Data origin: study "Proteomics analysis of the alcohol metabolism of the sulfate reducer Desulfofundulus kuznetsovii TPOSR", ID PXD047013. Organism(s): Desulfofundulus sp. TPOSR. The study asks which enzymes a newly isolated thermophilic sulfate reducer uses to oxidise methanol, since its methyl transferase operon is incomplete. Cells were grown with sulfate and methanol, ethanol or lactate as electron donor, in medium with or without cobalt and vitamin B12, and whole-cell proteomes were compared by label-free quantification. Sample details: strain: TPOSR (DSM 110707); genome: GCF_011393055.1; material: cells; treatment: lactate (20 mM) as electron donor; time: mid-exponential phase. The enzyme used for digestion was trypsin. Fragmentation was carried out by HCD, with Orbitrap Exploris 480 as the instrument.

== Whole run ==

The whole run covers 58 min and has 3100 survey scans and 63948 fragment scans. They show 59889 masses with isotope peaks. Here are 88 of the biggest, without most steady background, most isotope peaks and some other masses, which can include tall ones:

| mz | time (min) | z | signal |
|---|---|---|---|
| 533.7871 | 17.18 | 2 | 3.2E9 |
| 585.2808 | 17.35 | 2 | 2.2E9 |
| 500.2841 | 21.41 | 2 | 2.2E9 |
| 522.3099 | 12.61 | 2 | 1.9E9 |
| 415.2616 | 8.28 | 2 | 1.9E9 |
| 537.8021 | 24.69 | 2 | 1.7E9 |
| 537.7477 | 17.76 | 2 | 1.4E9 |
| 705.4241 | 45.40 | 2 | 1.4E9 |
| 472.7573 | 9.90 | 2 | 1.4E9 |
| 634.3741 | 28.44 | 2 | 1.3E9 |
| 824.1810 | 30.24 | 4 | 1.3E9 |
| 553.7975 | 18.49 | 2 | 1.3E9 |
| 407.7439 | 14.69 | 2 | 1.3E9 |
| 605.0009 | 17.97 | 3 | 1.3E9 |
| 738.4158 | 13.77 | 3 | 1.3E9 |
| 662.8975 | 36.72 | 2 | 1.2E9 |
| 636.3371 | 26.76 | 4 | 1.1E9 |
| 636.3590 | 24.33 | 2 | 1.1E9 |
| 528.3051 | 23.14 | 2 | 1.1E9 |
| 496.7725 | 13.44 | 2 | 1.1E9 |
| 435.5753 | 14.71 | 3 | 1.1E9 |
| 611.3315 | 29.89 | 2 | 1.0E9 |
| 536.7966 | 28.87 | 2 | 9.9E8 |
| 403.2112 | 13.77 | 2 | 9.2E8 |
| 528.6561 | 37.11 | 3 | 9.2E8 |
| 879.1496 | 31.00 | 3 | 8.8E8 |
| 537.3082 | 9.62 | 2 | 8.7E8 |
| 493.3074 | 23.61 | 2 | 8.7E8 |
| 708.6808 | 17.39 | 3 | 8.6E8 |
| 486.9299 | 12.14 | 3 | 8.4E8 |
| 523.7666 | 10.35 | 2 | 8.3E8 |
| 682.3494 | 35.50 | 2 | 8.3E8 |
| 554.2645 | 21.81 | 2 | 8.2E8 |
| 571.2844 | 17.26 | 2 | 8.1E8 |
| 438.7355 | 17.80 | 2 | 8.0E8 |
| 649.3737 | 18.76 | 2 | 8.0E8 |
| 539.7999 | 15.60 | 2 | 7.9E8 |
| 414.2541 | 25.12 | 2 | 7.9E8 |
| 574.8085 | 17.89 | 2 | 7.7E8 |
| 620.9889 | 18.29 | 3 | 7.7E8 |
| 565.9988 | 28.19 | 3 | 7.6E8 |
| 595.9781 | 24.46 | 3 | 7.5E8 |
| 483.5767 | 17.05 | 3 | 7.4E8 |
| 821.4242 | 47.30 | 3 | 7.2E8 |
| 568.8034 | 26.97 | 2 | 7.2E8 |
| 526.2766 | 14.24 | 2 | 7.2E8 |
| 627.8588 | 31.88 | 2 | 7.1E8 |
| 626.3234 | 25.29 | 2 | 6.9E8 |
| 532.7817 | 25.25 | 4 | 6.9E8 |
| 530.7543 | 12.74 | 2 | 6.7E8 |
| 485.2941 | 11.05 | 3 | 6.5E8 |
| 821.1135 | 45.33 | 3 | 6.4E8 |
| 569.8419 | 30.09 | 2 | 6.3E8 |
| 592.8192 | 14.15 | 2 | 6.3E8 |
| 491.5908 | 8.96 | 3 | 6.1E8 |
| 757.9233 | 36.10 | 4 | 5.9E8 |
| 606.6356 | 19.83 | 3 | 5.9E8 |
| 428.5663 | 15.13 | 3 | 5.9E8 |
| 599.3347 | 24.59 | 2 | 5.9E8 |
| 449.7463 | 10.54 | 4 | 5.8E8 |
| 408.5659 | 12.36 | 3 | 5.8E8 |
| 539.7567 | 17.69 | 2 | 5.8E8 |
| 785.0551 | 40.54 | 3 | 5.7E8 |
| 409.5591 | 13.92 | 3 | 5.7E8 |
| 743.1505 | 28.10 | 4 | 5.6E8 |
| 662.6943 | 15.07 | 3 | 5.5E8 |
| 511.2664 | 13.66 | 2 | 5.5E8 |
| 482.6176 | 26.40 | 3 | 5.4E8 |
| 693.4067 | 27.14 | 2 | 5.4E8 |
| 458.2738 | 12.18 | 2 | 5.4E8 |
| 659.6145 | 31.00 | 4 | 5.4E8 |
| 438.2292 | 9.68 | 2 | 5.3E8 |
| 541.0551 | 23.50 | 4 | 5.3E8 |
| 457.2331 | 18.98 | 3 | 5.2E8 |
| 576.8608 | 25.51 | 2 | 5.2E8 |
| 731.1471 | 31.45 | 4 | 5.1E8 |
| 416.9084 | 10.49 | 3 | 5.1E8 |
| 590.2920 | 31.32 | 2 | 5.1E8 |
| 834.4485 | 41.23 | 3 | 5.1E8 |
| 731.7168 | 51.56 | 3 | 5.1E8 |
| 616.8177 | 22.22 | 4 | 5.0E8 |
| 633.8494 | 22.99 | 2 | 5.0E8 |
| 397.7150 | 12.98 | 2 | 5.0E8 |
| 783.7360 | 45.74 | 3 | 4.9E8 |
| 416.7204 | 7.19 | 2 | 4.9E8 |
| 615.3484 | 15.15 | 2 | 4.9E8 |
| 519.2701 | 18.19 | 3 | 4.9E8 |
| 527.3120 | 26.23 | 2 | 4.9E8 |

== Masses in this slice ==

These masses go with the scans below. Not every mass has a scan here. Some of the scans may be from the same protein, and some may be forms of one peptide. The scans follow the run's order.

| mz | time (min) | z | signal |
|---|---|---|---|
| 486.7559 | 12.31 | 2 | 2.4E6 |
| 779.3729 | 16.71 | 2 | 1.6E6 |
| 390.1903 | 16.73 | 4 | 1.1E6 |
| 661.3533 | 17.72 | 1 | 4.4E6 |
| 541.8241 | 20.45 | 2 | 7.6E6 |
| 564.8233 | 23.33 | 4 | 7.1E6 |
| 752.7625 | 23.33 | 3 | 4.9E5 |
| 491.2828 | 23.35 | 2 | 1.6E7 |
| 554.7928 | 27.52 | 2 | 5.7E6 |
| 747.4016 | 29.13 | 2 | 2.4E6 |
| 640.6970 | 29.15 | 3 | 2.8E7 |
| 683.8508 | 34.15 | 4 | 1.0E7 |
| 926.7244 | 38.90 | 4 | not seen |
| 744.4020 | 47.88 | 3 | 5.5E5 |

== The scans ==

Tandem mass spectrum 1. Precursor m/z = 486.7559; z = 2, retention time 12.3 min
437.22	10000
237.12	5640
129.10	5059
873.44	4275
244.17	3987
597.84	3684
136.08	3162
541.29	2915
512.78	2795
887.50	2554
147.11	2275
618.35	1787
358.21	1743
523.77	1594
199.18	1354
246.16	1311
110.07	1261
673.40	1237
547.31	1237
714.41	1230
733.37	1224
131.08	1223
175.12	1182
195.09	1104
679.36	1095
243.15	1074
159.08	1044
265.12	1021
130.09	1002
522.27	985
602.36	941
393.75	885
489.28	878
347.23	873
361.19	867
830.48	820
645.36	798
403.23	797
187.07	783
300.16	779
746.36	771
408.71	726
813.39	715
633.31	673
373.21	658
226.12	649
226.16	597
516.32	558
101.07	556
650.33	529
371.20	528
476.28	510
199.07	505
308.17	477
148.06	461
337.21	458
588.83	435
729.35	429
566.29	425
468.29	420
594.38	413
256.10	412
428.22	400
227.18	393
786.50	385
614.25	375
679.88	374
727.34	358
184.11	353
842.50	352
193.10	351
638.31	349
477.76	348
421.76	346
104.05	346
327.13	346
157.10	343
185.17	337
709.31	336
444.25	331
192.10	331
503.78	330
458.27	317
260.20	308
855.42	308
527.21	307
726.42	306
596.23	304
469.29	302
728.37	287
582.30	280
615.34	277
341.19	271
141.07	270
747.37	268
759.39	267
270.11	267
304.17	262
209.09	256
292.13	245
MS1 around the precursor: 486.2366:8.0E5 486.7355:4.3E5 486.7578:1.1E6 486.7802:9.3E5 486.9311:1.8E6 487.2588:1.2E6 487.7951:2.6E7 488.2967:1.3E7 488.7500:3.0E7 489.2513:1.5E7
Best candidate: VGT(-18.01)DAAESIK
ID confidence: 0.90
Next best: -
Annotated peaks: {"y1": 147.11, "y2": 260.20, "y3": 347.23, "y4": 476.28, "y5": 547.31, "y6": 618.35, "y7": 733.37, "y8^2": 408.71, "y9": 873.44, "y9^2": 437.22, "b2": 157.10, "y1-NH3": 130.09, "y4-H2O": 458.27, "y9-H2O": 855.42, "y9-H2O^2": 428.22, "a2": 129.10, "internal GT(-18.01)D": 256.10, "internal T(-18.01)DA": 270.11, "internal GT(-18.01)DA": 327.13}

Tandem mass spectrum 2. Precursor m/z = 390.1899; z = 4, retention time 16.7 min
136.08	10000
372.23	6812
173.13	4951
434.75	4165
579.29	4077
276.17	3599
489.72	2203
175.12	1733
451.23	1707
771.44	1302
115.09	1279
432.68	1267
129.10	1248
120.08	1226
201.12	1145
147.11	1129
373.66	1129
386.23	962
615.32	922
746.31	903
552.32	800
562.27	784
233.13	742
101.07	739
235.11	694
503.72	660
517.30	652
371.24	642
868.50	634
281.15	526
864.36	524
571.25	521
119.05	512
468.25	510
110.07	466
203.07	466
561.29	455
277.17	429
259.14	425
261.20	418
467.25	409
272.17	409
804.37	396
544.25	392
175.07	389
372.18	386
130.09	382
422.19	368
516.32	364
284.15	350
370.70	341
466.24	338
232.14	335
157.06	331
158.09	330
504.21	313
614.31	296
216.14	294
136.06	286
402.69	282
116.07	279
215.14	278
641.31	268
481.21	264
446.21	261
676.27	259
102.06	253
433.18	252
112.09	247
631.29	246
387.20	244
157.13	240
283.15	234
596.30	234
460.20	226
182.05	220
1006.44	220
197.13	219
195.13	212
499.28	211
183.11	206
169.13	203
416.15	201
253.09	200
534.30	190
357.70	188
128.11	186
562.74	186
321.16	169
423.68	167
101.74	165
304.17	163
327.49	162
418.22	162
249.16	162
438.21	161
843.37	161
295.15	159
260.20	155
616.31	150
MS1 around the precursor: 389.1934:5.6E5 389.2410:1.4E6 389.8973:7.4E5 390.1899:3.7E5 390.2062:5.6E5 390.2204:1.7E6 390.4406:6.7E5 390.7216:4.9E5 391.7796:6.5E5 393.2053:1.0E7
Best candidate: SDKYHDPYYLTR
ID confidence: 0.99
Next best: -
Annotated peaks: {"y1": 175.12, "y2": 276.17, "y3^2": 195.13, "y4": 552.32, "b2": 203.07, "b5": 631.29, "b6": 746.31, "b6^2": 373.66, "b7": 843.37, "b7^2": 422.19, "b8": 1006.44, "b8^2": 503.72, "y1-NH3": 158.09, "y2-NH3": 259.14, "y3-H2O": 371.24, "y4-H2O": 534.30, "a2": 175.07, "internal DKYH": 544.25, "imm(H)": 110.07, "imm(R-NH3)": 112.09, "imm(Y)": 136.08}

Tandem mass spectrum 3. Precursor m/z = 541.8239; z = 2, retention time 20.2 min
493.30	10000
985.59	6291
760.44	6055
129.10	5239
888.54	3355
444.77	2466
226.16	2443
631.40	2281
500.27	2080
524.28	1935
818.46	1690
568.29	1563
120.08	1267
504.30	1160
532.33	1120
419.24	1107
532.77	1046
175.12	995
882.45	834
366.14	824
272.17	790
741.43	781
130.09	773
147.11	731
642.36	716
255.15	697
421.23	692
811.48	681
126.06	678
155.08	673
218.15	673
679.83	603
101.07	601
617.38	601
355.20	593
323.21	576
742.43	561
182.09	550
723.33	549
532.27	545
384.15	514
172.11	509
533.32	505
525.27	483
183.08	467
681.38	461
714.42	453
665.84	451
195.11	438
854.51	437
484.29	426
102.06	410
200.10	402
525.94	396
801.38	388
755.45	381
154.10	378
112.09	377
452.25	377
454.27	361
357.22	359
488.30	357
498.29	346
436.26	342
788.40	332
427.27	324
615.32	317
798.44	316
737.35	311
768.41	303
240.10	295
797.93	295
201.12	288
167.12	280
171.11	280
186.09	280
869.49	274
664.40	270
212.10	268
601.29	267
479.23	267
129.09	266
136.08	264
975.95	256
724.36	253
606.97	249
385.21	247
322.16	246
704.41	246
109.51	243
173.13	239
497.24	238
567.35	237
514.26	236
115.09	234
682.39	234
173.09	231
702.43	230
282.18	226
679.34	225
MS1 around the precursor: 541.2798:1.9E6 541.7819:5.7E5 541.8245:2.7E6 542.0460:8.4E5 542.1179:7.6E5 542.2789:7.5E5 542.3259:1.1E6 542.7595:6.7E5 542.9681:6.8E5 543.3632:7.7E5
Best candidate: PPKEVLFPR
ID confidence: 0.99
Next best: -
Annotated peaks: {"y1": 175.12, "y2": 272.17, "y3": 419.24, "y4": 532.33, "y5": 631.40, "y6": 760.44, "y7": 888.54, "y7^2": 444.77, "y8": 985.59, "y8^2": 493.30, "b2": 195.11, "b3": 323.21, "b7": 811.48, "y2-NH3": 255.15, "y6-H2O": 742.43, "y7-NH3^2": 436.26, "y8-H2O^2": 484.29, "a2": 167.12, "internal PK": 226.16, "internal PKE": 355.20, "internal PKEV": 454.27, "internal PKEVL": 567.35, "imm(E)": 102.06, "imm(R-NH3)": 112.09, "imm(F)": 120.08}

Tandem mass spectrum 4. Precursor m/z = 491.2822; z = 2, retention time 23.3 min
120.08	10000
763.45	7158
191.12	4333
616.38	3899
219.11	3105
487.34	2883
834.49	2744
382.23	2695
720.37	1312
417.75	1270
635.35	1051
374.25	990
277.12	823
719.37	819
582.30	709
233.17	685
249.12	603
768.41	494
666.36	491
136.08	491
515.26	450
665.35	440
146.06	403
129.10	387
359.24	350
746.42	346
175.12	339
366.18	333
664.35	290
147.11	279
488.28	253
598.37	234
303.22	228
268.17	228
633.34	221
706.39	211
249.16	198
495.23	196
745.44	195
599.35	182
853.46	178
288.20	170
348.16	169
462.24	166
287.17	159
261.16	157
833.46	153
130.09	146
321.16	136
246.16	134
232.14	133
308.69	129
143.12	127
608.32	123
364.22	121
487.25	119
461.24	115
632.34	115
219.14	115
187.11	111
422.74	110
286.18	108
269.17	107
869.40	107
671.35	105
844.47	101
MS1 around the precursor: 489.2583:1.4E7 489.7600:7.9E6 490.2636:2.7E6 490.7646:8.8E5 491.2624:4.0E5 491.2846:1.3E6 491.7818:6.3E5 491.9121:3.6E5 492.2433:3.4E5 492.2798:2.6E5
Best candidate: FAFELARK
ID confidence: 0.99
Next best: -
Annotated peaks: {"y1": 147.11, "y2": 303.22, "y3": 374.25, "y4": 487.34, "y5": 616.38, "y5^2": 308.69, "y6": 763.45, "y6^2": 382.23, "y7": 834.49, "y7^2": 417.75, "b2": 219.11, "b3": 366.18, "b4": 495.23, "b5": 608.32, "y1-H2O": 129.10, "y1-NH3": 130.09, "y5-H2O": 598.37, "y5-NH3": 599.35, "y6-H2O": 745.44, "y6-NH3": 746.42, "a2": 191.12, "internal FE-CO": 249.12, "internal FE": 277.12, "internal AFE": 348.16, "internal AFEL": 461.24, "imm(F)": 120.08}

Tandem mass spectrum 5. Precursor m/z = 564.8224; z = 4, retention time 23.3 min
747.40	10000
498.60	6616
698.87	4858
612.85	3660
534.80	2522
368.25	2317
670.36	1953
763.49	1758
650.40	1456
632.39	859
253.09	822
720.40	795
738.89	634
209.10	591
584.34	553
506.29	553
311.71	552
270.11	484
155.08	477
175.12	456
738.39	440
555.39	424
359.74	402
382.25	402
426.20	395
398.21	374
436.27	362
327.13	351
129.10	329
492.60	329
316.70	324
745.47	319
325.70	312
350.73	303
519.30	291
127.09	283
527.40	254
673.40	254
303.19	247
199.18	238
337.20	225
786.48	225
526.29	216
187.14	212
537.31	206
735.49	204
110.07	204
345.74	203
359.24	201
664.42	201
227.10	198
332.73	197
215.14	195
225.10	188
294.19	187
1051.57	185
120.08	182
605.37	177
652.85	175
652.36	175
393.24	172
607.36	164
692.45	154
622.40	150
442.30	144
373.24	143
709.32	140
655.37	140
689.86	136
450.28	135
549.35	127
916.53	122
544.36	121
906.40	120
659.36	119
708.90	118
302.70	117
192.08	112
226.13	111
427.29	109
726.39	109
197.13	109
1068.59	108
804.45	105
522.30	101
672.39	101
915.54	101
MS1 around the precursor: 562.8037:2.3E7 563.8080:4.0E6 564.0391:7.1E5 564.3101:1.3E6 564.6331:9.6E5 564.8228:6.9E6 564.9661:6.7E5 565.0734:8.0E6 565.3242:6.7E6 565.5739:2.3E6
Best candidate: AHKVTLIPGDGVGPEIAQAARR
ID confidence: 0.99
Next best: -
Annotated peaks: {"y1": 175.12, "y6": 672.39, "y9^2": 506.29, "y10": 1068.59, "y10^2": 534.80, "y11^2": 584.34, "y12^2": 612.85, "y13^2": 670.36, "y14^2": 698.87, "y15^2": 747.40, "y15^3": 498.60, "b2": 209.10, "b3": 337.20, "b4": 436.27, "b6": 650.40, "b6^2": 325.70, "b7": 763.49, "b7^2": 382.25, "y6-NH3": 655.37, "y10-NH3": 1051.57, "y10-NH3^2": 526.29, "y14-H2O^2": 689.86, "y15-H2O^2": 738.39, "y15-NH3^2": 738.89, "b5-H2O": 519.30, "b6-H2O": 632.39, "b6-H2O^2": 316.70, "b7-H2O": 745.47, "b7-H2O^2": 373.24, "b9-H2O^2": 450.28, "a6": 622.40, "a7": 735.49, "internal PG-CO": 127.09, "internal PG": 155.08, "internal TL-CO": 187.14, "internal TL-H2O": 197.13, "internal TL": 215.14, "internal PE": 227.10, "internal PGD": 270.11, "internal PGDG": 327.13, "internal PGDGV": 426.20, "internal VTLI": 427.29, "internal KVTL": 442.30, "imm(H)": 110.07}

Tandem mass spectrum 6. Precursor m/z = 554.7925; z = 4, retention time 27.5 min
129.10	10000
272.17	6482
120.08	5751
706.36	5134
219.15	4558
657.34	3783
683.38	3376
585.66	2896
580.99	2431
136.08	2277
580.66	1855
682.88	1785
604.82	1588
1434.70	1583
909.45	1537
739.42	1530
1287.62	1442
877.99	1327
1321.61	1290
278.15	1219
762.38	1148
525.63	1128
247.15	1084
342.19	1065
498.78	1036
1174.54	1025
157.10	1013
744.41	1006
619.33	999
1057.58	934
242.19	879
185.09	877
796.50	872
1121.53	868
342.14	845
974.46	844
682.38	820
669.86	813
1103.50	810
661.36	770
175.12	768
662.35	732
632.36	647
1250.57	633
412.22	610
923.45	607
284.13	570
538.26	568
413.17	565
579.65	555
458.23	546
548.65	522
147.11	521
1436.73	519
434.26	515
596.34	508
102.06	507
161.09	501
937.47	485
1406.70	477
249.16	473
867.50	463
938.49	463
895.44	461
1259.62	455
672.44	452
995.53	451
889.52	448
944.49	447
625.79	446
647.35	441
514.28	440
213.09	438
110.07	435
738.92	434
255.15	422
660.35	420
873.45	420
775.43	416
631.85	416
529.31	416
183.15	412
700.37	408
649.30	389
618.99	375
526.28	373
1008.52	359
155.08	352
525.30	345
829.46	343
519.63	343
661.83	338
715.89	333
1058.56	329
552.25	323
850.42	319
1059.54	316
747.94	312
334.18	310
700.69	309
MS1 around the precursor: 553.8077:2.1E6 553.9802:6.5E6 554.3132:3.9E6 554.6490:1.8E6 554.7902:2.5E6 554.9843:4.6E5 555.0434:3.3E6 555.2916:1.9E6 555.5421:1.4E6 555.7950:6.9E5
Best candidate: not identified

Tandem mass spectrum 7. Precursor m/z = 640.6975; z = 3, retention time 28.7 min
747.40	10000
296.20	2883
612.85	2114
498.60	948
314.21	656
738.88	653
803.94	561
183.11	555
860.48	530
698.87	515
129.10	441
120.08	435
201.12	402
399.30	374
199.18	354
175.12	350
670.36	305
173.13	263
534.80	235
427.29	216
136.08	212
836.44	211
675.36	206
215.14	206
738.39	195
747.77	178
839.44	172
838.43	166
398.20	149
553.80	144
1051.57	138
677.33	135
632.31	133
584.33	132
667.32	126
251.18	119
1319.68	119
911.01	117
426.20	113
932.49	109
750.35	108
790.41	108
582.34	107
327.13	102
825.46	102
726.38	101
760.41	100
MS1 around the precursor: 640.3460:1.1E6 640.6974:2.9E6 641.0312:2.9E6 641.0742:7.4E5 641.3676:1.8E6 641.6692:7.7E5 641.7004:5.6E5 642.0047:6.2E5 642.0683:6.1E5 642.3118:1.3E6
Against scan 5, this peptide measures about 336.19 Da lighter. Shared peaks include that scan's y1, y10^2, y11^2, y12^2, y13^2, y14^2 and y15^2. Moved by the same mass: scan 5's b6 to 314.21 (b3 here), b7 to 427.29 (b4 here).
Best candidate: VTLIPGDGVGPEIAQAARR
ID confidence: 0.99
Next best: -
Annotated peaks: {"y1": 175.12, "y10^2": 534.80, "y11^2": 584.33, "y12^2": 612.85, "y13^2": 670.36, "y14^2": 698.87, "y15^2": 747.40, "y16^2": 803.94, "y17^2": 860.48, "y18^2": 911.01, "b2": 201.12, "b3": 314.21, "b4": 427.29, "y10-NH3": 1051.57, "y15-H2O^2": 738.39, "y15-NH3^2": 738.88, "b2-H2O": 183.11, "b3-H2O": 296.20, "a2": 173.13, "a4": 399.30, "internal TL": 215.14, "internal PGDG": 327.13, "internal PGDGV": 426.20}

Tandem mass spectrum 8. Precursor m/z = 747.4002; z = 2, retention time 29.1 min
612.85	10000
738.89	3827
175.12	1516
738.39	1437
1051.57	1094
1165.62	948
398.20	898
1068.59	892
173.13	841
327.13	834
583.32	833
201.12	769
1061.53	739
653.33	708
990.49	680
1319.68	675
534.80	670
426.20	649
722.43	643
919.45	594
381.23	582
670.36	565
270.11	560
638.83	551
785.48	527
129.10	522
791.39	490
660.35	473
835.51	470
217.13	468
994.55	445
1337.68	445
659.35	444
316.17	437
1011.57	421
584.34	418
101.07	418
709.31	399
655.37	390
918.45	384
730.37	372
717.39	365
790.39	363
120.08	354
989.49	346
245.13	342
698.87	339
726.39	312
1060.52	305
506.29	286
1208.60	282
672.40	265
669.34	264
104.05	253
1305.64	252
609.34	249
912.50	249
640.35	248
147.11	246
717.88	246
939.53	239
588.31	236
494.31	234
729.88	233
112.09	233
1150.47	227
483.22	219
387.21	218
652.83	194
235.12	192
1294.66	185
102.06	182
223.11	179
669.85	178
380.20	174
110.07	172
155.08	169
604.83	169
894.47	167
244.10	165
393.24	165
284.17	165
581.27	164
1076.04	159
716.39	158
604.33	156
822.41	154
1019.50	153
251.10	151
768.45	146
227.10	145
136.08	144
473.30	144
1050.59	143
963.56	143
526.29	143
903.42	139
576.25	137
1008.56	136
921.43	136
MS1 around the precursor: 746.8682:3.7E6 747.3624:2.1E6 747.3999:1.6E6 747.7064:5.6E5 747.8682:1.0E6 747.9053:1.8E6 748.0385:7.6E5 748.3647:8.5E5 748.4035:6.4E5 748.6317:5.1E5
Compared with scan 7, the neutral mass is about 426.28 Da lighter. The two peak together, so the shorter may have broken off the longer in the ion source. Recurring here: that scan's y1, y10^2, y11^2, y12^2, y13^2 and y14^2.
Best candidate: PGDGVGPEIAQAARR
ID confidence: 0.99
Next best: -
Annotated peaks: {"y1": 175.12, "y4": 473.30, "y6": 672.40, "y7": 785.48, "y7^2": 393.24, "y9": 1011.57, "y9^2": 506.29, "y10": 1068.59, "y10^2": 534.80, "y11^2": 584.34, "y12^2": 612.85, "y13^2": 670.36, "y14^2": 698.87, "b2": 155.08, "b3": 270.11, "b4": 327.13, "b5": 426.20, "b6": 483.22, "b8": 709.31, "b9": 822.41, "b14": 1319.68, "y6-NH3": 655.37, "y7-NH3": 768.45, "y9-NH3": 994.55, "y10-H2O": 1050.59, "y10-NH3": 1051.57, "y10-NH3^2": 526.29, "y12-NH3^2": 604.33, "a5": 398.20, "precursor-H2O^2": 738.39, "precursor-NH3^2": 738.89, "internal PE": 227.10, "imm(Q)": 101.07, "imm(E)": 102.06, "imm(R-NH3)": 112.09, "y12-NH3^2+i": 604.83}

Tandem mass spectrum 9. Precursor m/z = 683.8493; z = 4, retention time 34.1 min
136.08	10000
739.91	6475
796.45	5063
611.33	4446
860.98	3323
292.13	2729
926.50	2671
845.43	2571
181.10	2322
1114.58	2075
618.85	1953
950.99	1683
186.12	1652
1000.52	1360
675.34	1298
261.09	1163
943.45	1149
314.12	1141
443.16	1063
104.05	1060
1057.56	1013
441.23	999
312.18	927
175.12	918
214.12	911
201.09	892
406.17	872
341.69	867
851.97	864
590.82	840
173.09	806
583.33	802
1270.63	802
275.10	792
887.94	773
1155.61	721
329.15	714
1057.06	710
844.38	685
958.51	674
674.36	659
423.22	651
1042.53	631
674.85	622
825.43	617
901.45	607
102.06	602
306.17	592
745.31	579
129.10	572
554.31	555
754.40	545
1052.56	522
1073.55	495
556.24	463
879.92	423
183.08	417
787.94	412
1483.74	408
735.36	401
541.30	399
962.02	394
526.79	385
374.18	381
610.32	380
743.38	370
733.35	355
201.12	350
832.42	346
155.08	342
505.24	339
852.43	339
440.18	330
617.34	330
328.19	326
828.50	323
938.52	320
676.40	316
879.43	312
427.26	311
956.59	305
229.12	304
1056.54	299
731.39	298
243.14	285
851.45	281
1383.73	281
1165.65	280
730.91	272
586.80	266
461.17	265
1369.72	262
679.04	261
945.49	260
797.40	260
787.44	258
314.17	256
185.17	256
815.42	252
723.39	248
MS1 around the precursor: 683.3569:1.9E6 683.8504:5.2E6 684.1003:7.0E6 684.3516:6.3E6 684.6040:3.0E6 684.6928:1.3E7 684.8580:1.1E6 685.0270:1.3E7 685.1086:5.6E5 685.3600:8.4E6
Best candidate: YQNVDLVVVRENTEDLYAGIEHR
ID confidence: 0.99
Next best: -
Annotated peaks: {"y1": 175.12, "y2": 312.18, "y3": 441.23, "y4": 554.31, "y5": 611.33, "y5^2": 306.17, "y6^2": 341.69, "y7": 845.43, "y7^2": 423.22, "y8": 958.51, "y9": 1073.55, "y15^2": 901.45, "y16^2": 950.99, "y17^2": 1000.52, "y18^2": 1057.06, "y19^2": 1114.58, "y19^3": 743.38, "b2": 292.13, "b3": 406.17, "b4": 505.24, "b6": 733.35, "b7": 832.42, "b15^2": 887.94, "b2-NH3": 275.10, "b15-NH3^2": 879.43, "b22-H2O^2": 1270.63, "internal NV-CO": 186.12, "internal DL-CO": 201.12, "internal NV": 214.12, "internal DL": 229.12, "internal IE": 243.14, "internal VDL": 328.19, "internal NVD": 329.15, "internal VDLV": 427.26, "imm(E)": 102.06, "imm(Y)": 136.08}

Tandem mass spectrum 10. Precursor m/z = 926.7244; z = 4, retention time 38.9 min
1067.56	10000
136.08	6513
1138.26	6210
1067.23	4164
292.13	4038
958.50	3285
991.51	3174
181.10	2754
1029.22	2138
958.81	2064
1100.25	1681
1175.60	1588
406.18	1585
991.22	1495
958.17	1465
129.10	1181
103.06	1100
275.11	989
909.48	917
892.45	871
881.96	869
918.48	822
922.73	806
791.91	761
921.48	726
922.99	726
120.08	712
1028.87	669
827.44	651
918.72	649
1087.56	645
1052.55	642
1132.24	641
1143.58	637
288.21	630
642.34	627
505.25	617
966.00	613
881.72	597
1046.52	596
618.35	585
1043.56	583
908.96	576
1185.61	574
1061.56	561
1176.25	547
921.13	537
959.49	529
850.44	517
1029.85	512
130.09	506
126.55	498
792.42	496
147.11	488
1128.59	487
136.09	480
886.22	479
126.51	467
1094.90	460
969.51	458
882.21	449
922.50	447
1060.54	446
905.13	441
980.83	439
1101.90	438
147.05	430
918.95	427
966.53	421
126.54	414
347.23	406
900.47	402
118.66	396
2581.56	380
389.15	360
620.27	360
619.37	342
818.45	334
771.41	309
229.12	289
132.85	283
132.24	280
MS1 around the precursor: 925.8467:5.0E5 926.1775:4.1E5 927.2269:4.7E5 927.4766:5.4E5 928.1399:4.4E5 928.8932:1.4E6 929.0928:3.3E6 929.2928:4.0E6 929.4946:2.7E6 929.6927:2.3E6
Relative to scan 9, the neutral mass is about 971.50 Da heavier. Shared peaks include that scan's b2, b3 and b4. Shifted by that mass, divided by the ion's charge: that scan's y5^2 to 791.91 (y15^2 here), y6^2 to 827.44 (y16^2 here), y7^2 to 908.96 (y17^2 here), y19^3 to 1067.23 (y29^3 here).
Best candidate: YQNVDLVVVRENTEDLYAGIEHRVGTDAAESIK
ID confidence: 0.90
Next best: -
Annotated peaks: {"y1": 147.11, "y3": 347.23, "y6": 618.35, "y12^2": 642.34, "y15^2": 791.91, "y16^2": 827.44, "y17^2": 908.96, "y20^2": 1087.56, "y26^3": 958.17, "y28^3": 1028.87, "y29^3": 1067.23, "y30^3": 1100.25, "y31^3": 1138.26, "b2": 292.13, "b3": 406.18, "b4": 505.25, "b5": 620.27, "y1-H2O": 129.10, "y1-NH3": 130.09, "y11-H2O": 1128.59, "y16-H2O^2": 818.45, "y17-NH3^2": 900.47, "b2-NH3": 275.11, "b3-NH3": 389.15, "b18-H2O^2": 1052.55, "imm(Y)": 136.08, "y26^3+i": 958.50, "y28^3+i": 1029.22, "y29^3+i": 1067.56}

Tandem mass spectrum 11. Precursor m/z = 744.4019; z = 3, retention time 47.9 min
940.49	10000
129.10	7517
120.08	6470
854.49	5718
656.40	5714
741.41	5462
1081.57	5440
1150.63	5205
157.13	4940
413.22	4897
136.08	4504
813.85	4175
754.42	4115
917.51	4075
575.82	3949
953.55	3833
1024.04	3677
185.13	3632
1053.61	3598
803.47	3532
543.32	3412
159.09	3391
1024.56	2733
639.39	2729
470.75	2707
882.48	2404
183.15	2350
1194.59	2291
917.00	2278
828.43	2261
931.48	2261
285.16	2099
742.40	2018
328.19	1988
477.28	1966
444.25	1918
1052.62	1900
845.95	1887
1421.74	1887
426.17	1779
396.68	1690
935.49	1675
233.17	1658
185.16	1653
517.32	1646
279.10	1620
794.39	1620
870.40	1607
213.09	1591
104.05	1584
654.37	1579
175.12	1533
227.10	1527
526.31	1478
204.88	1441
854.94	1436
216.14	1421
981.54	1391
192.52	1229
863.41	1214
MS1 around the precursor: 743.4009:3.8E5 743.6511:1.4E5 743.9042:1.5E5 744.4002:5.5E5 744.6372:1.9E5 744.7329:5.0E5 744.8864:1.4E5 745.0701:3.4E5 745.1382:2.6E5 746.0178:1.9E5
Best candidate: SKLDVIFYDPIWDLIHEK
ID confidence: 0.99
Next best: -
Annotated peaks: {"y3": 413.22, "y4": 526.31, "y5": 639.39, "y6": 754.42, "y7": 940.49, "y7^2": 470.75, "y9": 1150.63, "y9^2": 575.82, "b2": 216.14, "b4": 444.25, "b5": 543.32, "b6": 656.40, "b7": 803.47, "b9": 1081.57, "y1-H2O": 129.10, "internal LDV": 328.19, "internal FYD": 426.17, "imm(F)": 120.08, "imm(Y)": 136.08, "imm(W)": 159.09}

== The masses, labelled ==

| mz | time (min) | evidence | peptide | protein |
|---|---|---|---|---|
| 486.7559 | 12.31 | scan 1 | VGT(-18.01)DAAESIK | Isocitrate dehydrogenase (NAD+) (A0A1M6ISS6) |
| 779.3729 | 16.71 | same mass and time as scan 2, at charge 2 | SDKYHDPYYLTR | 4Fe-4S dicluster domain-containing protein (A0A1M6DMA9) |
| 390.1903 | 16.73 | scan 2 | SDKYHDPYYLTR | 4Fe-4S dicluster domain-containing protein (A0A1M6DMA9) |
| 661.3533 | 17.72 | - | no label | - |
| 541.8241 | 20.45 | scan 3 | PPKEVLFPR | 4Fe-4S dicluster domain-containing protein (A0A1M6DMA9) |
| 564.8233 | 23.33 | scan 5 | AHKVTLIPGDGVGPEIAQAARR | Isocitrate dehydrogenase (NAD+) (A0A1M6ISS6) |
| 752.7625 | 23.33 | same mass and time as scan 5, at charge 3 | AHKVTLIPGDGVGPEIAQAARR | Isocitrate dehydrogenase (NAD+) (A0A1M6ISS6) |
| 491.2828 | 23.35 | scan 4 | FAFELARK | Isocitrate dehydrogenase (NAD+) (A0A1M6ISS6) |
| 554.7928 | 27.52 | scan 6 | no label | - |
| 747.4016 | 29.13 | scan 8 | PGDGVGPEIAQAARR | Isocitrate dehydrogenase (NAD+) (A0A1M6ISS6) |
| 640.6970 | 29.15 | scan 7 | VTLIPGDGVGPEIAQAARR | Isocitrate dehydrogenase (NAD+) (A0A1M6ISS6) |
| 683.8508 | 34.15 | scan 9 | YQNVDLVVVRENTEDLYAGIEHR | Isocitrate dehydrogenase (NAD+) (A0A1M6ISS6) |
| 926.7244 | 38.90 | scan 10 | YQNVDLVVVRENTEDLYAGIEHRVGTDAAESIK | Isocitrate dehydrogenase (NAD+) (A0A1M6ISS6) |
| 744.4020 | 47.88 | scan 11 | SKLDVIFYDPIWDLIHEK | 4Fe-4S dicluster domain-containing protein (A0A1M6DMA9) |

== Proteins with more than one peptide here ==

- Scans 1, 4, 5, 7, 8, 9 and 10: 7 peptides of Isocitrate dehydrogenase (NAD+) (SAMN02745219_02406, A0A1M6ISS6, Desulfofundulus thermosubterraneus). These scans cover residues 2-23, 108-140 and 153-160 of its 334 residues.
- Scans 2, 3 and 11: 3 peptides of 4Fe-4S dicluster domain-containing protein (SAMN02745219_00970, A0A1M6DMA9, Desulfofundulus thermosubterraneus). These scans cover residues 53-61, 108-119 and 212-229 of its 341 residues.